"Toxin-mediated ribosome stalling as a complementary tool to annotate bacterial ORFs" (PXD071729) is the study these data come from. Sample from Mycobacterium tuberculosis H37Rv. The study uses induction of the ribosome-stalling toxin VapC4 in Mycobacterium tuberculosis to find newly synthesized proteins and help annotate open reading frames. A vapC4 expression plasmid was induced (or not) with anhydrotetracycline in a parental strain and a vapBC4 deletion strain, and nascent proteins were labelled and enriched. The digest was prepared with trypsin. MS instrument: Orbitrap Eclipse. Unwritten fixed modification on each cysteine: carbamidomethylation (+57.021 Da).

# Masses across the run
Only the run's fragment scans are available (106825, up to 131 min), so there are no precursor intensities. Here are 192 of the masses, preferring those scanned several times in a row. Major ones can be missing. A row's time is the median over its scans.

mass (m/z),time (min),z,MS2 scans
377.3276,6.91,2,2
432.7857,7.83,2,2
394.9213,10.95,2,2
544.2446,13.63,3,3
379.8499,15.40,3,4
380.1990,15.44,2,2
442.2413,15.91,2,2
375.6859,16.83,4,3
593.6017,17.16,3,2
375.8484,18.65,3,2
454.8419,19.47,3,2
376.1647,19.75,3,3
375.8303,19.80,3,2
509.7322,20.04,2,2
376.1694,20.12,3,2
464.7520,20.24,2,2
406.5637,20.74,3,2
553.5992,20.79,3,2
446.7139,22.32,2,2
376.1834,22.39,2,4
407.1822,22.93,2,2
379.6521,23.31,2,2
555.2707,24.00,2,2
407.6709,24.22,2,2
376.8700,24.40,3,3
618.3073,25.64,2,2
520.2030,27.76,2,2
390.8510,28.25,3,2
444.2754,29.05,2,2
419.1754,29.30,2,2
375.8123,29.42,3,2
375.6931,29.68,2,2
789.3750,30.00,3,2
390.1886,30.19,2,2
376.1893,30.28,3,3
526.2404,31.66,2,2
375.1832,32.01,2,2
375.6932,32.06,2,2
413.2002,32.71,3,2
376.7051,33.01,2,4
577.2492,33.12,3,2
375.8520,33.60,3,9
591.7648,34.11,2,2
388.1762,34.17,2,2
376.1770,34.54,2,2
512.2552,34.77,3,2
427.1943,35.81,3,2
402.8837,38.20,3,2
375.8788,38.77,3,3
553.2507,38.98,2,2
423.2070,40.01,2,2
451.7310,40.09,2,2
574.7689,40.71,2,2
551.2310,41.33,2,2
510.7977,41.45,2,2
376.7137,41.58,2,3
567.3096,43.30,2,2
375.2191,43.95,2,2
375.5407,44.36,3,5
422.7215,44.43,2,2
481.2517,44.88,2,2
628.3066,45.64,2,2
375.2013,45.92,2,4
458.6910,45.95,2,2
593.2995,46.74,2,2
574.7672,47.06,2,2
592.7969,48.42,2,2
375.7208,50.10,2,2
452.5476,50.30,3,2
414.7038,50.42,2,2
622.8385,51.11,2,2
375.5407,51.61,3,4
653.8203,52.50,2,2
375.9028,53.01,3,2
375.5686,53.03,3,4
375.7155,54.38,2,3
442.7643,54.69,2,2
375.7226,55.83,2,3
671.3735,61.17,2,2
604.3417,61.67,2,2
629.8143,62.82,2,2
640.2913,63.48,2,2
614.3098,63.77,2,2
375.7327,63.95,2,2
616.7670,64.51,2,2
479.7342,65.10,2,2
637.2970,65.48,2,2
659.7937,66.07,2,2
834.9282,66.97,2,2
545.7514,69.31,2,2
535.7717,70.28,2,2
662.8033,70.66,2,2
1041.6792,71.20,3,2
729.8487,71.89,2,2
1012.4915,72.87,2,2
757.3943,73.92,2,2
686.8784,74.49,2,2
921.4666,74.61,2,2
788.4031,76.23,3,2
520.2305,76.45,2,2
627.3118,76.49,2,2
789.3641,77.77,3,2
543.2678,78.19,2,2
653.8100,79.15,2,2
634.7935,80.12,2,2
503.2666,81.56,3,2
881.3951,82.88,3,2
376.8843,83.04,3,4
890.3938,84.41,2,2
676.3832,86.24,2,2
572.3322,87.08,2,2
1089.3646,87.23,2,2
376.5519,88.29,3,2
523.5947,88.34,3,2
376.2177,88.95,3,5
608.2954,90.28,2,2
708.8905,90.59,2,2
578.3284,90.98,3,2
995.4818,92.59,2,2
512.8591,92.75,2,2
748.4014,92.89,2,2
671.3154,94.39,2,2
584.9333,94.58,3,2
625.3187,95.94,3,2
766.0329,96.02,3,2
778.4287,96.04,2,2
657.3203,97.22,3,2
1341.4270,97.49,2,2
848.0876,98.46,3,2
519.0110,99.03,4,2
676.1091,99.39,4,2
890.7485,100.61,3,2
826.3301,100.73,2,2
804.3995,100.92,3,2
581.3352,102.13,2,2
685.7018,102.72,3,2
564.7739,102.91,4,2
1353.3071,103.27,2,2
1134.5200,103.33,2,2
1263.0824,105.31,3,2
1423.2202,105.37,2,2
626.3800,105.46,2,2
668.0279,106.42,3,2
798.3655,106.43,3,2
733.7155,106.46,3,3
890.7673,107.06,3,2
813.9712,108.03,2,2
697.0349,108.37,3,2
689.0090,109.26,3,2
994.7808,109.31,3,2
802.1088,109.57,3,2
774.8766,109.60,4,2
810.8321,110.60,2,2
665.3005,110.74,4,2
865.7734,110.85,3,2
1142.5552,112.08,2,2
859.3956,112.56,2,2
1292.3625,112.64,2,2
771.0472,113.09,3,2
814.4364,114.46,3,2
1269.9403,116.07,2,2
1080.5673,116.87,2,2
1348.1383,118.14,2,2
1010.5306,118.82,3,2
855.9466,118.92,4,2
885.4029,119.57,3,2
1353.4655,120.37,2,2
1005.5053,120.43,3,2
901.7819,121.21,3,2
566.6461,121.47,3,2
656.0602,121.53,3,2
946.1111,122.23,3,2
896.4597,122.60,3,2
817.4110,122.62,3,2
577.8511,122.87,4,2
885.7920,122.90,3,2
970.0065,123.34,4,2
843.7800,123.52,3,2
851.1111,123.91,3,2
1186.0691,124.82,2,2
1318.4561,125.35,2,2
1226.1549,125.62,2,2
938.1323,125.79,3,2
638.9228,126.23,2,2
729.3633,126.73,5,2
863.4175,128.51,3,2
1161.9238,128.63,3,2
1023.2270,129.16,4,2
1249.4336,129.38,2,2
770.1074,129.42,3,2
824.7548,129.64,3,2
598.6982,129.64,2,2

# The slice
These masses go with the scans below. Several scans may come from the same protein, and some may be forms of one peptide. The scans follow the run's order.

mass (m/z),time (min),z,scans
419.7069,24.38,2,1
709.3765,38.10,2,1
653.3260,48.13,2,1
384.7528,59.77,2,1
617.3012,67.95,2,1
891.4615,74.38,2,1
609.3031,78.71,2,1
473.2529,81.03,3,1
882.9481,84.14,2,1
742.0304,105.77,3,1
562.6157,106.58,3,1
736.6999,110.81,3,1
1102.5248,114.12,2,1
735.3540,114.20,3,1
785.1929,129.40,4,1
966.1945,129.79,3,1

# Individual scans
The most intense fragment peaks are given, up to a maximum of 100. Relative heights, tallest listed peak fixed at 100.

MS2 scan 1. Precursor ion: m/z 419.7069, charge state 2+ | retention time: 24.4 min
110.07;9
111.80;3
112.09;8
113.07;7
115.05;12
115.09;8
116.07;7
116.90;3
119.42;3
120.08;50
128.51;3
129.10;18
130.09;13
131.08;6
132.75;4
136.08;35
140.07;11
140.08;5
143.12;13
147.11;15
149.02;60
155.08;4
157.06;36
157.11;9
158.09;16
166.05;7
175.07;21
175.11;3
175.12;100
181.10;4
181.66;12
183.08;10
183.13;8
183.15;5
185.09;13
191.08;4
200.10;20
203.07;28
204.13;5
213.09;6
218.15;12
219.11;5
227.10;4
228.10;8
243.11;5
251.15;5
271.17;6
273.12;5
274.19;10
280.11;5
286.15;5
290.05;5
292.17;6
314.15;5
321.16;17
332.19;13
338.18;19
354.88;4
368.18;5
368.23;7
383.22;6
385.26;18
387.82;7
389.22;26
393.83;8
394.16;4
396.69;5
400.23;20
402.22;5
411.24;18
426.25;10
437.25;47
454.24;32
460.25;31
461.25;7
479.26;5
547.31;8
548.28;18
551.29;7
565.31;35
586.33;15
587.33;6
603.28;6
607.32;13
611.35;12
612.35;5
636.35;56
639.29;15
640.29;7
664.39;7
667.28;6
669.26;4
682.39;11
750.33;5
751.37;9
Ions assigned: y1 175.12, y2 338.18, y3 437.25, y4 565.31, y6 751.37, b2 203.07, y1-H2O 157.11, y1-NH3 158.09, y2-NH3 321.16, y4-NH3 548.28, a2 175.07, imm R-NH3 112.09, imm Y 136.08
Top hit: SDAQVYR
Assignment confidence: 99%
Other possibilities: -
Probably mixed in: ETFAGNAK (2+, m/z 419.21): y1 147.11, y2 218.15, y3 332.19, y4 389.22, y5 460.25, y6 607.32

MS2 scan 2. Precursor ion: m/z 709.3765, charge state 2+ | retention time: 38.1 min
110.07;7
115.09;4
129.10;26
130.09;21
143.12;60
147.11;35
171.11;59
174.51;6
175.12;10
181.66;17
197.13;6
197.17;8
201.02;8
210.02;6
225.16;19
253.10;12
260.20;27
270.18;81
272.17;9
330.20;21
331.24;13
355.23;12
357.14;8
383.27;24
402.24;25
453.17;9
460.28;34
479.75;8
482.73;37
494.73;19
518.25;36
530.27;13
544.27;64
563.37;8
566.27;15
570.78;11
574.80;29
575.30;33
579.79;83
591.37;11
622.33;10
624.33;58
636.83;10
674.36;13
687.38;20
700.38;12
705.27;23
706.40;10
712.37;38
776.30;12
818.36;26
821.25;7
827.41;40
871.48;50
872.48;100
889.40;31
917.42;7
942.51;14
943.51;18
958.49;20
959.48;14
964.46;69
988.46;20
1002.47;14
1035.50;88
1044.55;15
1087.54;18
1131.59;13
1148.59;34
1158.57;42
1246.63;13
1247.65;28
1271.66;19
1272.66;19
Ions assigned: y1 147.11, y2 260.20, y3 331.24, y4 460.28, y6 712.37, y7 827.41, y8 964.46, y8^2 482.73, y9 1035.50, y9^2 518.25, y10 1148.59, y10^2 574.80, y11 1247.65, y11^2 624.33, b2 171.11, b3 270.18, b4 383.27, b6 591.37, b7 706.40, b9 958.49, b9^2 479.75, b10 1087.54, b10^2 544.27, b11 1158.57, b11^2 579.79, b12 1271.66, y1-H2O 129.10, y1-NH3 130.09, y10-NH3^2 566.27, b11-H2O^2 570.78, a2 143.12, a6 563.37, parent-H2O^2 700.38, internal HD 253.10, imm H 110.07, y10^2 isotope 575.30, b12 isotope 1272.66
Top hit: AVVLAHDHDEAIK
Assignment confidence: 99%
Other possibilities: -

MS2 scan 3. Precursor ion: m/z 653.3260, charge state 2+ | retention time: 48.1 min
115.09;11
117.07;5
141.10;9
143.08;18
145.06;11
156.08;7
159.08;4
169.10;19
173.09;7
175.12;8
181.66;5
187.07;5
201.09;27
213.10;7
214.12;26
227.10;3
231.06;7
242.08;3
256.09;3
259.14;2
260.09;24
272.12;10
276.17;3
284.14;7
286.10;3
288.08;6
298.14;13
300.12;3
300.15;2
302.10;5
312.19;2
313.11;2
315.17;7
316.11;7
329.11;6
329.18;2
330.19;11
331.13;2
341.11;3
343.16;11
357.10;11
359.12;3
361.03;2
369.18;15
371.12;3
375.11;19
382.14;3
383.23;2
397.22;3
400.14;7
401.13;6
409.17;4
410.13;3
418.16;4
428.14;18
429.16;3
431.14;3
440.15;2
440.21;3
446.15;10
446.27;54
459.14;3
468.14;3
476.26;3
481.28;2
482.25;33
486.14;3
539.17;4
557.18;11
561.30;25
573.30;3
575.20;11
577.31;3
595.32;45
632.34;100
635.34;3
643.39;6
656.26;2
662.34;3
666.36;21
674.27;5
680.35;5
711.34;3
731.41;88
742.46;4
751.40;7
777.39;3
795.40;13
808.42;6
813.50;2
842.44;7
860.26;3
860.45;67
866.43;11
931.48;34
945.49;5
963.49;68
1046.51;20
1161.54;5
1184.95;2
Ions assigned: y1 156.08, y2 213.10, y3 284.14, y4 397.22, y6 595.32, y7 666.36, y8 795.40, y9 866.43, y10 963.49, y10^2 482.25, b2 143.08, b3 214.12, b4 343.16, b5 440.21, y6-H2O 577.31, y8-H2O 777.39, y10-H2O 945.49, a2 115.09, a4 315.17, internal AAE 272.12, internal AEP 298.14, internal PTL 312.19, internal AAEP 369.18, internal APTL 383.23
Top hit: AAAEPAEAPTLAGH
Assignment confidence: 99%
Other possibilities: -

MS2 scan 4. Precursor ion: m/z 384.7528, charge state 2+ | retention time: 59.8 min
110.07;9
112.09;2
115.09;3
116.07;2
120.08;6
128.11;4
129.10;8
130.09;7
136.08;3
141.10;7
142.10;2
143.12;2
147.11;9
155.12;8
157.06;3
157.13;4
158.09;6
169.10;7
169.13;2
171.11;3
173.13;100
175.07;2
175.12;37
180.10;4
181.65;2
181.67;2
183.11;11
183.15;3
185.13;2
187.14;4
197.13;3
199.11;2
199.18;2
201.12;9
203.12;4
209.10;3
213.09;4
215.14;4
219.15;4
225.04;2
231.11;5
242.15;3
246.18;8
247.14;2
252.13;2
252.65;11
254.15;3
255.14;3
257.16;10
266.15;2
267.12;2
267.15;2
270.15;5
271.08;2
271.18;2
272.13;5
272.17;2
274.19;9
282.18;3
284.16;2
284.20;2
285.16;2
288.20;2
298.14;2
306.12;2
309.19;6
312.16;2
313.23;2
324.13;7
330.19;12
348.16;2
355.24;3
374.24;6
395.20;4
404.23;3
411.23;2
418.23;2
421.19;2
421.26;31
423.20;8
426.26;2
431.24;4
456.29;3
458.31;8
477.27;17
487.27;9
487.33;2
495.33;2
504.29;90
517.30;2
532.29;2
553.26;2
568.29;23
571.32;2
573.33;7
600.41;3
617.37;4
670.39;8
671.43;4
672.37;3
Ions assigned: y1 147.11, y2 246.18, y4 374.24, y5 487.33, y6 600.41, b2 169.10, b3 282.18, y1-H2O 129.10, y1-NH3 130.09, a2 141.10
Top hit: PALLGAVK
Assignment confidence: 75%
Other possibilities: -

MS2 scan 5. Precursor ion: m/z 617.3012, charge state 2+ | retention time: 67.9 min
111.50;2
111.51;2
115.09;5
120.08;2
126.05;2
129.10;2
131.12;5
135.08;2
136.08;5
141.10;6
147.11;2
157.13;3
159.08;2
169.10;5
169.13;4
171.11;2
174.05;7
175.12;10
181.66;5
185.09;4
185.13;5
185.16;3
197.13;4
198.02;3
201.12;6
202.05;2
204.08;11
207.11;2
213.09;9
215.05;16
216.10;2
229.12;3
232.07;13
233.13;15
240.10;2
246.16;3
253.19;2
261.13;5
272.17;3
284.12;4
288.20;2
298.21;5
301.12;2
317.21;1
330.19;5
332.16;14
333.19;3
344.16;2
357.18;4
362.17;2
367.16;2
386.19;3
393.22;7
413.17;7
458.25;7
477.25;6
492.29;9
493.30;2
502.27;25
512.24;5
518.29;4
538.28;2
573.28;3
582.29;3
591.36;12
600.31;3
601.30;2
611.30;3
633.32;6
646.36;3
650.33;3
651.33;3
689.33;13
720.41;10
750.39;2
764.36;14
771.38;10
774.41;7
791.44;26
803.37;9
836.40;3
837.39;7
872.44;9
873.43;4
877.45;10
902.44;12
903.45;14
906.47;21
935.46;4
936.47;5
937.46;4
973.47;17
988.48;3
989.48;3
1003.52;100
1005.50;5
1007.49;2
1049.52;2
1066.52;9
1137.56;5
Ions assigned: y1 175.12, y2 272.17, y3 458.25, y4 573.28, y6 771.38, y6^2 386.19, y8 973.47, b2 261.13, b3 362.17, b2-CH4SO 197.13, a2 233.13
Top hit: M[+15.9949]ITTPTDWPR
Assignment confidence: 90%
Other possibilities: -
Probably mixed in: VEQLMDTELR (2+, m/z 617.31): b2 229.12, y2 288.20, b3 357.18, y4 518.29, b5 601.30, y5 633.32, y6 764.36, y7 877.45, y8 1005.50

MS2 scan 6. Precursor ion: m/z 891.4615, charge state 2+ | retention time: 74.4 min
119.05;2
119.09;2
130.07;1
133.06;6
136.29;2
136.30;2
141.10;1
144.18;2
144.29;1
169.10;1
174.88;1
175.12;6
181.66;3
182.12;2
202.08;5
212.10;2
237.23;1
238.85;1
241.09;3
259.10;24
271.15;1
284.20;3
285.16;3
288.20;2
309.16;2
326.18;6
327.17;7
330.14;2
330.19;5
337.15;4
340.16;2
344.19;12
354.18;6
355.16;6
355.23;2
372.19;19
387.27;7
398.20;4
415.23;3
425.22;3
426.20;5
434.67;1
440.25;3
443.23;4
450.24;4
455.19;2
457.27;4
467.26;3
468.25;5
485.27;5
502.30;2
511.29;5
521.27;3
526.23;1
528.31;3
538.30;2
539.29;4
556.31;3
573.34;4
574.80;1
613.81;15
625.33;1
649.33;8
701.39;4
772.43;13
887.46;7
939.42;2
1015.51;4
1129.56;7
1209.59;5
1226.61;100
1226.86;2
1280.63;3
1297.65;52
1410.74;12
Ions assigned: y1 175.12, y2 288.20, y3 387.27, y4 502.30, y5 573.34, y6 701.39, y7 772.43, y8 887.46, y9 1015.51, y10 1129.56, y11 1226.61, y11^2 613.81, y12 1297.65, y12^2 649.33, y13 1410.74, b2 202.08, b3 259.10, b4 372.19, b5 485.27, b6 556.31, b12 1209.59, b13 1280.63, b3-H2O 241.09, b4-H2O 354.18, b4-NH3 355.16, b5-H2O 467.26, b5-NH3 468.25, b6-H2O 538.30, b6-NH3 539.29, a4 344.19, a6 528.31, internal AP-CO 141.10, internal AP 169.10, internal PN 212.10, internal GLI 284.20, internal NGL 285.16, internal PNQ 340.16, internal GLIA 355.23, internal PNQD 455.19, internal PNQDA 526.23
Top hit: SNGLIAPNQDAQADVLR
Assignment confidence: 99%
Other possibilities: -

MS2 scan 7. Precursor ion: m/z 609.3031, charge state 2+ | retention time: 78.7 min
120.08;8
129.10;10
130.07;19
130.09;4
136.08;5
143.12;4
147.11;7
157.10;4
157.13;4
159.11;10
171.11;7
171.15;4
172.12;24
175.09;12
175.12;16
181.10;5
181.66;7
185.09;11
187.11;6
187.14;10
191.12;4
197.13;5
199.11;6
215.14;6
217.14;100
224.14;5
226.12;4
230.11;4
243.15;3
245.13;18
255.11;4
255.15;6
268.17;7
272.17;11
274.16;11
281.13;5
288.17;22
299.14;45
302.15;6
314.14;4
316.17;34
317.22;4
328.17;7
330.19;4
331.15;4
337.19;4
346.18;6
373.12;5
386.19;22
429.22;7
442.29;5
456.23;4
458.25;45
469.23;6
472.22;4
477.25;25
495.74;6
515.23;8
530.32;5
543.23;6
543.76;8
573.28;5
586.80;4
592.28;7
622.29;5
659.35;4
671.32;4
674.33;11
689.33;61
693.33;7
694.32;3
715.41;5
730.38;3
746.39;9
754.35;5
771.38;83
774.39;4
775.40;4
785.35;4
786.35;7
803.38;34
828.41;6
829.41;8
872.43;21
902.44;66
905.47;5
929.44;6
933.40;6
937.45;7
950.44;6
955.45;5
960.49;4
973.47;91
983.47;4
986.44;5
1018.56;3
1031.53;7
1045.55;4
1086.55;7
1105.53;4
Relative to scan 5, the neutral mass is about 16.00 Da lighter. Shared peaks include that scan's y1, y2, y3, y4, y6, y6^2 and y8. Moved by the same mass: that scan's b2 to 245.13, b3 to 346.18.
Ions assigned: y1 175.12, y2 272.17, y3 458.25, y4 573.28, y5 674.33, y6 771.38, y6^2 386.19, y7 872.43, y8 973.47, y9 1086.55, b2 245.13, b3 346.18, y2-NH3 255.15, y6-NH3 754.35, y8-H2O 955.45, b3-H2O 328.17, b4-H2O 429.22, a2 217.14, internal PTD 314.14
Top hit: MITTPTDWPR
Assignment confidence: 99%
Other possibilities: -

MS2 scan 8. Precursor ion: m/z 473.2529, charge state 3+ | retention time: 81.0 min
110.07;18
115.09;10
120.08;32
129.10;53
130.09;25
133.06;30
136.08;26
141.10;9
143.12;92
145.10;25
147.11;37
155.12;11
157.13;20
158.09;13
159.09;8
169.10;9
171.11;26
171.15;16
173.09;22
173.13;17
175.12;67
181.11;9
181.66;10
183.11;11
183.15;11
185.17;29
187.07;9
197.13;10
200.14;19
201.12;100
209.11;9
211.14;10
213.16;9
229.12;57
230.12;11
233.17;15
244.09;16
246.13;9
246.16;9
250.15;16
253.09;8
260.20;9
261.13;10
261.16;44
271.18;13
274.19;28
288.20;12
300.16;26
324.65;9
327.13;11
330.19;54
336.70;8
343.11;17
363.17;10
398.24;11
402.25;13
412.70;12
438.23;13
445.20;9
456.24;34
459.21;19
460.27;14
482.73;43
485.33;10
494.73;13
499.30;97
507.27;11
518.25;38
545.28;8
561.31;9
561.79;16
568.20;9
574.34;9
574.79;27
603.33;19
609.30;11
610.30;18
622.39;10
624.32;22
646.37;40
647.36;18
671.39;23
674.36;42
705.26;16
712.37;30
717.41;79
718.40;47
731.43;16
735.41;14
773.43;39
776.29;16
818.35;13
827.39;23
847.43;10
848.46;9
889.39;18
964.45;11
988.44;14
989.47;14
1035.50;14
The same neutral mass as scan 2, in a different charge state, but 43 min later. The peaks in common include scan 2's y6, y7, y8, y8^2, y9, y9^2, y10^2 and y11^2.
Ions assigned: y1 147.11, y2 260.20, y6 712.37, y7 827.39, y8 964.45, y8^2 482.73, y9 1035.50, y9^2 518.25, y10^2 574.79, y11^2 624.32, b2 171.11, y1-H2O 129.10, y1-NH3 130.09, a2 143.12, imm H 110.07
Top hit: AVVLAHDHDEAIK
Assignment confidence: 99%
Other possibilities: -
Probably mixed in: DLAFPGGIR (2+, m/z 473.26): y1 175.12, b2 229.12, y2 288.20, b3 300.16, y5 499.30, y6 646.37, y7 717.41

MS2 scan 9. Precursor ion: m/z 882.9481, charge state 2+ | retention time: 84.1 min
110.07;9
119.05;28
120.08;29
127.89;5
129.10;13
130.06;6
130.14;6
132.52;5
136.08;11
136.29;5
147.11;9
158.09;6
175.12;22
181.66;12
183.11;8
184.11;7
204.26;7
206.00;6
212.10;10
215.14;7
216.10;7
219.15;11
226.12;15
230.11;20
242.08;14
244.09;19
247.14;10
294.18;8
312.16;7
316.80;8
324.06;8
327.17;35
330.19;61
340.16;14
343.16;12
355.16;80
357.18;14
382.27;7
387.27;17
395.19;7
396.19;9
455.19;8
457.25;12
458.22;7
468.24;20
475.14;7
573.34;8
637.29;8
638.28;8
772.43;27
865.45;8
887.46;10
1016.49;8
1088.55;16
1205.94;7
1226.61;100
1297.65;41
Relative to scan 6, the neutral mass is about 17.03 Da lighter. The peaks in common include that scan's y1, y3, y5, y7, y8, y11 and y12. Shifted by that mass: that scan's b3 to 242.08, b4 to 355.16, b5 to 468.24.
Ions assigned: y1 175.12, y3 387.27, y5 573.34, y7 772.43, y8 887.46, y11 1226.61, y12 1297.65, b3 242.08, b4 355.16, b5 468.24, y1-NH3 158.09, a4 327.17, internal PNQD 455.19
Top hit: SN[-17.0265]GLIAPNQDAQADVLR
Assignment confidence: 70%
Other possibilities: -

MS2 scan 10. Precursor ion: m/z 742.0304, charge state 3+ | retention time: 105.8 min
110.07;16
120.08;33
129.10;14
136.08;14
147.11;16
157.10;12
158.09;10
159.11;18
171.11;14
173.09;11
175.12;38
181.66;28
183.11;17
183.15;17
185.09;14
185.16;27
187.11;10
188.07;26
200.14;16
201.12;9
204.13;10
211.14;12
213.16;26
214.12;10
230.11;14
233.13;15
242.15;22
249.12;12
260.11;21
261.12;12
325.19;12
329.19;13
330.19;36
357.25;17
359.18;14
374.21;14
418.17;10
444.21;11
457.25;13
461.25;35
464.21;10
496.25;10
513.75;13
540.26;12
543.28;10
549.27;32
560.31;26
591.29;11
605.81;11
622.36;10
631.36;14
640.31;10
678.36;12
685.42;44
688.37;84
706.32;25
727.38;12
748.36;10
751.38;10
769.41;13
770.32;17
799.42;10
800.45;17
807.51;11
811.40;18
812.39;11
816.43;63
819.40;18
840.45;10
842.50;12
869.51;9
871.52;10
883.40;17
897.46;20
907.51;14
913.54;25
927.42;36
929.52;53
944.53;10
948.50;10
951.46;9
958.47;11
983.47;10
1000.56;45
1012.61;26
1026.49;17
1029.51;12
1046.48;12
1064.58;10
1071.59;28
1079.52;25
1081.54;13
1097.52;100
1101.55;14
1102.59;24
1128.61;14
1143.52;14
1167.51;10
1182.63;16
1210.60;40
Ions assigned: y1 175.12, y6 770.32, y7 883.40, y9 1143.52, b2 211.14, b6 622.36, b7 769.41, b8 840.45, y1-NH3 158.09, y5-CH4SO 591.29, y6-CH4SO 706.32, y7-CH4SO 819.40, y9-CH4SO 1079.52, a2 183.15, imm F 120.08, imm Y 136.08
Top hit: LPPSINFAGPSPYIDFDAM[+15.9949]R
Assignment confidence: 90%
Other possibilities: -
Probably mixed in: TADVRPGDDVAIVGLGGVGM[+15.9949]AALQGAVSAGAR (4+, m/z 742.64): b2 173.09, y4 374.21, y5 461.25, y6 560.31, y8 688.37, b8 812.39, y9 816.43, b9 927.42, y10 929.52, y11 1000.56, b10 1026.49, y12 1071.59, b11 1097.52, b12 1210.60

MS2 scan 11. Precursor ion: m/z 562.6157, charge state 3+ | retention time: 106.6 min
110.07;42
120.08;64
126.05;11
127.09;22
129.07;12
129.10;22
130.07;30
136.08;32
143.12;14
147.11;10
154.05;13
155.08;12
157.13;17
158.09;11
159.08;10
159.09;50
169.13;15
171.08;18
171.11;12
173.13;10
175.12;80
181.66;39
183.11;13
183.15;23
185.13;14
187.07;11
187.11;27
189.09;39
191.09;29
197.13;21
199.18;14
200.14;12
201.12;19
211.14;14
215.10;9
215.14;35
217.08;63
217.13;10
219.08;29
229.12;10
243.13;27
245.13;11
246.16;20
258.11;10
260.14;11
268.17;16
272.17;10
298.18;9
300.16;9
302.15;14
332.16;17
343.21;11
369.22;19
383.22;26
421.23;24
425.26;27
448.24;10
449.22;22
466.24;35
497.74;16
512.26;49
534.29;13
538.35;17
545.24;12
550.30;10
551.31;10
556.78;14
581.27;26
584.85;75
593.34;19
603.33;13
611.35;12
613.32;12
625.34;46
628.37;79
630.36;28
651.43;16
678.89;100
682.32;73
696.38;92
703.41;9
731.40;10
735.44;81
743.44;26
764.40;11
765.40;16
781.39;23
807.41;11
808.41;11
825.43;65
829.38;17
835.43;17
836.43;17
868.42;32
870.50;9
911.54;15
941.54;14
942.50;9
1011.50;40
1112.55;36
Ions assigned: y1 175.12, y2 246.16, y3 383.22, y4 512.26, y5 625.34, y6 696.38, y7 825.43, y8 1011.50, y9 1112.55, y9^2 556.78, y10^2 613.32, b2 219.08, b3 332.16, y1-NH3 158.09, y7-H2O 807.41, y8-NH3^2 497.74, b2-CH4SO 155.08, b3-CH4SO 268.17, b6-CH4SO 611.35, a2 191.09, imm H 110.07, imm W 159.09, y7-H2O isotope 808.41
Top hit: M[+15.9949]ALELTWEALEHAR
Assignment confidence: 99%
Other possibilities: -

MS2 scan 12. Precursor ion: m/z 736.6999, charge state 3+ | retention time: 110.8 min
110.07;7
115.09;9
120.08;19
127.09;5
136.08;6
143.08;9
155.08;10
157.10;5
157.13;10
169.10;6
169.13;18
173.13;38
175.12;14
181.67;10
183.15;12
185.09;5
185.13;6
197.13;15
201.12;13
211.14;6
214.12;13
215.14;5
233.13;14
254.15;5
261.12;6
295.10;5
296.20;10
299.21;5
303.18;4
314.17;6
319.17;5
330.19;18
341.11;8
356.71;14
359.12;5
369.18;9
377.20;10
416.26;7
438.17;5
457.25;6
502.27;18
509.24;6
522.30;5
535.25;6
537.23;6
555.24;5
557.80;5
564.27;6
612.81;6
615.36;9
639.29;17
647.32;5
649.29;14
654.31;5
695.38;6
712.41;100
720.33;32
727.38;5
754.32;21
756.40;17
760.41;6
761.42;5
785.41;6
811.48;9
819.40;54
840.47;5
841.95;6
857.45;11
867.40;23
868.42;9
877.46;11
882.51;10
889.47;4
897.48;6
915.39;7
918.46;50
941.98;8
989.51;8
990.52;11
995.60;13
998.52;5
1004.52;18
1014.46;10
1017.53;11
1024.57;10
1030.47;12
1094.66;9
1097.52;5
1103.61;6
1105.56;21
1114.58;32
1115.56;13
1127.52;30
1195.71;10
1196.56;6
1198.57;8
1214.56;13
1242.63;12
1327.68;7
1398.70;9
Relative to scan 10, this peptide measures about 15.99 Da lighter. The peaks in common include scan 10's b2, b8 and y1. Shifted by that mass: that scan's y6 to 754.32, y7 to 867.40, y9 to 1127.52.
Ions assigned: y1 175.12, y3 377.20, y5 639.29, y6 754.32, y7 867.40, y8 1030.47, y9 1127.52, y9^2 564.27, y10 1214.56, y13^2 720.33, b2 211.14, b8 840.47, b9 897.48, y10-H2O 1196.56, a2 183.15, imm F 120.08, imm Y 136.08
Top hit: LPPSINFAGPSPYIDFDAMR
Assignment confidence: 99%
Other possibilities: -

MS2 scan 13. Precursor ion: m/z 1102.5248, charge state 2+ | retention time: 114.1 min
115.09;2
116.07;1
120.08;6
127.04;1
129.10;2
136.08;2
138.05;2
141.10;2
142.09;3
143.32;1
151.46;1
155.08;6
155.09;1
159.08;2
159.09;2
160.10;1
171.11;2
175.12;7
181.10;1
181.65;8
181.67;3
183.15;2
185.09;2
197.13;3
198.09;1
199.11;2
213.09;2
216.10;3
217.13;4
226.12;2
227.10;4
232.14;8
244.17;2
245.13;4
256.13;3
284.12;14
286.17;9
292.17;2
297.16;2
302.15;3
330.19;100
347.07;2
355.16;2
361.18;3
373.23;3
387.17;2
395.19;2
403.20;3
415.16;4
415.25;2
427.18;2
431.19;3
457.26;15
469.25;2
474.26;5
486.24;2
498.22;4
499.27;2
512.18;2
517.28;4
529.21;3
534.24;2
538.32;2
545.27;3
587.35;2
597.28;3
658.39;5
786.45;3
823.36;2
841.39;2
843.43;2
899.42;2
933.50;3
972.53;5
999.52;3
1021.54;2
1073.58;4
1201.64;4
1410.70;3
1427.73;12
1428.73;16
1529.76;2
Ions assigned: y1 175.12, y2 232.14, y3 361.18, y4 474.26, y5 587.35, y6 658.39, y7 786.45, y8 972.53, y9 1073.58, y10 1201.64, y12 1427.73, b2 245.13, b3 302.15, b4 431.19, y12-NH3 1410.70, a2 217.13, a4 403.20, internal PGE 284.12, internal PEQ 355.16, internal PGEM 415.16, internal PGEMN 529.21, imm F 120.08, imm W 159.09, y12 isotope 1428.73
Top hit: FPGEMNTPEQTWQALLEGR
Assignment confidence: 99%
Other possibilities: -

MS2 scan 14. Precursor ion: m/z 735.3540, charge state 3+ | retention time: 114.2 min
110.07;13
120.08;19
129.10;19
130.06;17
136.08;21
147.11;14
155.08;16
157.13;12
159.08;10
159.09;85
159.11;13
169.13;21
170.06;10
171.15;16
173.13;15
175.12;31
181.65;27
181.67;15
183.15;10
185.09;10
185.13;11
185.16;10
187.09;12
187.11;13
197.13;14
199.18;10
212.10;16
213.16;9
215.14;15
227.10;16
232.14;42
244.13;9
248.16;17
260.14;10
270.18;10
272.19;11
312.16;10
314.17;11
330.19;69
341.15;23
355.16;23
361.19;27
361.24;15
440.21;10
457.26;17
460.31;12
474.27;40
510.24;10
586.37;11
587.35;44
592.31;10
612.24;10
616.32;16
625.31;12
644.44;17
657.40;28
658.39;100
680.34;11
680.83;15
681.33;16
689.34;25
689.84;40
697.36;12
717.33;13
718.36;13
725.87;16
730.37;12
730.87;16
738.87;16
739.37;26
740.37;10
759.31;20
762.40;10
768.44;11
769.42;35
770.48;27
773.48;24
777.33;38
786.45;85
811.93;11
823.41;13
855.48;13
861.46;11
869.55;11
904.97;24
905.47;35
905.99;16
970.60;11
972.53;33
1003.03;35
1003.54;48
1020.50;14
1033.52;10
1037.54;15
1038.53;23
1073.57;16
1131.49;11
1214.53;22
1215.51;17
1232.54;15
The same neutral mass as scan 13, at another charge and at about the same time. Recurring here: scan 13's y2, y3, y4, y5, y6, y7, y8 and y9.
Ions assigned: y1 175.12, y2 232.14, y3 361.19, y4 474.27, y5 587.35, y6 658.39, y7 786.45, y8 972.53, y9 1073.57, b7 777.33, b10 1131.49, b11 1232.54, y7-H2O 768.44, y7-NH3 769.42, y10-H2O^2 592.31, b7-H2O 759.31, b11-H2O 1214.53, b11-NH3 1215.51, internal PEQ 355.16, imm F 120.08, imm W 159.09
Top hit: FPGEMNTPEQTWQALLEGR
Assignment confidence: 99%
Other possibilities: -
Probably mixed in: ELSIKHDVDPNEVVSVGDEVEALVLTK (4+, m/z 734.39): y1 147.11, y2 248.16, y3 361.24, y4 460.31, y6 644.44, y7 773.48

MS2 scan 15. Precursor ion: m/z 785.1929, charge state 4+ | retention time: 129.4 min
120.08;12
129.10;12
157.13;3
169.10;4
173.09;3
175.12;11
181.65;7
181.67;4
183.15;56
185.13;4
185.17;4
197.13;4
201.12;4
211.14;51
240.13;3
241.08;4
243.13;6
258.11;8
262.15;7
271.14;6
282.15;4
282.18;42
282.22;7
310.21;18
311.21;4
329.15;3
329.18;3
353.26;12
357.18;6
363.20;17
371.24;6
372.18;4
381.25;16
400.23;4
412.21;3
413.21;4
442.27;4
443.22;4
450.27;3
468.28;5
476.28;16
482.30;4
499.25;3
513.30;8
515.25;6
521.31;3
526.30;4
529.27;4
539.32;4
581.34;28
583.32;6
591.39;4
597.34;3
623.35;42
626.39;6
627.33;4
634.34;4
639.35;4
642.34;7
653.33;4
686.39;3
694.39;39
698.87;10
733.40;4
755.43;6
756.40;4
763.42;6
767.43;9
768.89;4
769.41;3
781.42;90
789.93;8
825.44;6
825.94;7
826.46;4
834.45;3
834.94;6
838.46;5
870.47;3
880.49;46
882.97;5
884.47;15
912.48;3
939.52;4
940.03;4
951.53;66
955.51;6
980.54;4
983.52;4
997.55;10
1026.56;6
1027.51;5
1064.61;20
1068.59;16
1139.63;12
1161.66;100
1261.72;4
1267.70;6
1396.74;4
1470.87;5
Ions assigned: y1 175.12, y2 262.15, y3 363.20, y4 476.28, y5 623.35, y6 694.39, y7 781.42, y8 880.49, y9 951.53, y10 1064.61, y11 1161.66, y11^2 581.34, y14 1470.87, b4 442.27, b5 513.30, b6 626.39, b7 755.43, b8 884.47, b9 997.55, b10 1068.59, b11 1139.63, b12 1267.70, b13 1396.74, b13^2 698.87, b16^2 834.45, b17^2 882.97, b18^2 939.52, y7-H2O 763.42, b15-H2O^2 789.93, b16-H2O^2 825.44, b16-NH3^2 825.94, internal AL-CO 157.13, internal AP 169.10, internal TA 173.09, internal PL-CO 183.15, internal AL 185.13, internal VP 197.13, internal VT 201.12, internal PL 211.14, internal LE 243.13, internal QE 258.11, internal AAQ 271.14, internal APL 282.18, internal PLV 310.21, internal AQE 329.15, internal KEA 329.18, internal QEV 357.18, internal LEE 372.18, internal APLV 381.25, internal ALEE 443.22, internal PLAVS 468.28, internal PLAVSA 539.32, internal PLVPLA 591.39, imm F 120.08
Top hit: LKEAALEELAAQEVTAPLVPLAVSAFLTSR
Assignment confidence: 99%
Other possibilities: -

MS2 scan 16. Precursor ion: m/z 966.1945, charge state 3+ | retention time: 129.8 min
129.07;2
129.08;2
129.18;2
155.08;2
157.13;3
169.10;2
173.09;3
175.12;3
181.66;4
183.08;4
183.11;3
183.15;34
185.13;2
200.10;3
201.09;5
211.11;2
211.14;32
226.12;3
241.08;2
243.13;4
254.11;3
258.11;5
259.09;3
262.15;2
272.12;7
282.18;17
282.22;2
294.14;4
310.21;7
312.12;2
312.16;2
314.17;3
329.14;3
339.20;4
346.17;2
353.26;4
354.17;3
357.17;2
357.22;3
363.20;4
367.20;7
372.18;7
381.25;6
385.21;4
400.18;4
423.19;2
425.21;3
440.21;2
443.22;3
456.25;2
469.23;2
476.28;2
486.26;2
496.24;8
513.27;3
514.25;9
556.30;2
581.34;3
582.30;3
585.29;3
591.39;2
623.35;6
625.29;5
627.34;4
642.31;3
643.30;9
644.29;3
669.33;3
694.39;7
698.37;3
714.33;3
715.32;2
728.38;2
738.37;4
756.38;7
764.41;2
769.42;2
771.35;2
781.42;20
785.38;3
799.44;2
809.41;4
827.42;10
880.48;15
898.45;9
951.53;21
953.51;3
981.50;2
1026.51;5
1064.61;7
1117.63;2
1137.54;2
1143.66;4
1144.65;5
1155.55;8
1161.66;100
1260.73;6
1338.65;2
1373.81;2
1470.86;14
Relative to scan 15, the neutral mass is about 241.18 Da lighter. The peaks in common include that scan's y6, y7, y8, y9, y10, y11, y11^2 and y14. Shifted by that mass: scan 15's b4 to 201.09 (b2 here), b5 to 272.12 (b3 here), b6 to 385.21 (b4 here), b7 to 514.25 (b5 here), b8 to 643.30 (b6 here).
Ions assigned: y1 175.12, y2 262.15, y3 363.20, y4 476.28, y5 623.35, y6 694.39, y7 781.42, y8 880.48, y9 951.53, y10 1064.61, y11 1161.66, y11^2 581.34, y12 1260.73, y13 1373.81, y14 1470.86, b2 201.09, b3 272.12, b4 385.21, b5 514.25, b6 643.30, b7 756.38, b8 827.42, b9 898.45, b10 1026.51, b11 1155.55, y3-NH3 346.17, y7-NH3 764.41, y11-H2O 1143.66, y11-NH3 1144.65, b2-H2O 183.08, b3-H2O 254.11, b4-H2O 367.20, b5-H2O 496.24, b6-H2O 625.29, b7-H2O 738.37, b8-H2O 809.41, b11-H2O 1137.54, b13-NH3 1338.65, a2 173.09, a4 357.22, a5 486.26, a7 728.38, internal AL-CO 157.13, internal AP 169.10, internal PL-CO 183.15, internal AL 185.13, internal AQ 200.10, internal PL 211.14, internal EE-H2O 241.08, internal LE 243.13, internal QE 258.11, internal EE 259.09, internal APL 282.18, internal PLV 310.21, internal ALE 314.17, internal AQE 329.14, internal LEE-H2O 354.17, internal LEE 372.18, internal APLV 381.25, internal AAQE 400.18, internal ALEE 443.22, internal PLVPLA 591.39
Top hit: EAALEELAAQEVTAPLVPLAVSAFLTSR
Assignment confidence: 99%
Other possibilities: -

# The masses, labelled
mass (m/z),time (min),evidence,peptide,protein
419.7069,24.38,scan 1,SDAQVYR,lpqZ
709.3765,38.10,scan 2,AVVLAHDHDEAIK,pks13
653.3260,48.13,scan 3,AAAEPAEAPTLAGH,pks13
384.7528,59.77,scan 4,PALLGAVK (uncertain),"pks13, if the peptide is right"
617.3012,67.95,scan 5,M[+15.9949]ITTPTDWPR,pks13
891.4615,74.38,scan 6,SNGLIAPNQDAQADVLR,pks13
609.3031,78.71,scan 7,MITTPTDWPR,pks13
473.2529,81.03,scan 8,AVVLAHDHDEAIK,pks13
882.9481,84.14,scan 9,SN[-17.0265]GLIAPNQDAQADVLR (uncertain),"pks13, if the peptide is right"
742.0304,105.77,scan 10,LPPSINFAGPSPYIDFDAM[+15.9949]R,pks13
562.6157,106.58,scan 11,M[+15.9949]ALELTWEALEHAR,pks13
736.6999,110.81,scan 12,LPPSINFAGPSPYIDFDAMR,pks13
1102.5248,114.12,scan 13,FPGEMNTPEQTWQALLEGR,pks13
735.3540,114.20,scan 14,FPGEMNTPEQTWQALLEGR,pks13
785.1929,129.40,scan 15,LKEAALEELAAQEVTAPLVPLAVSAFLTSR,pks13
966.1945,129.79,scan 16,EAALEELAAQEVTAPLVPLAVSAFLTSR,pks13

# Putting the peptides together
- Scans 2, 3, 5, 6, 7, 8, 10, 11, 12, 13, 14, 15 and 16: 9 peptides of Polyketide synthase Pks13 (pks13, I6X8D2). These scans cover residues 128-146, 207-220, 388-404, 485-504, 507-516, 560-573, 607-636 and 675-687 of its 1733 residues. Scans 4 and 9 may belong here too.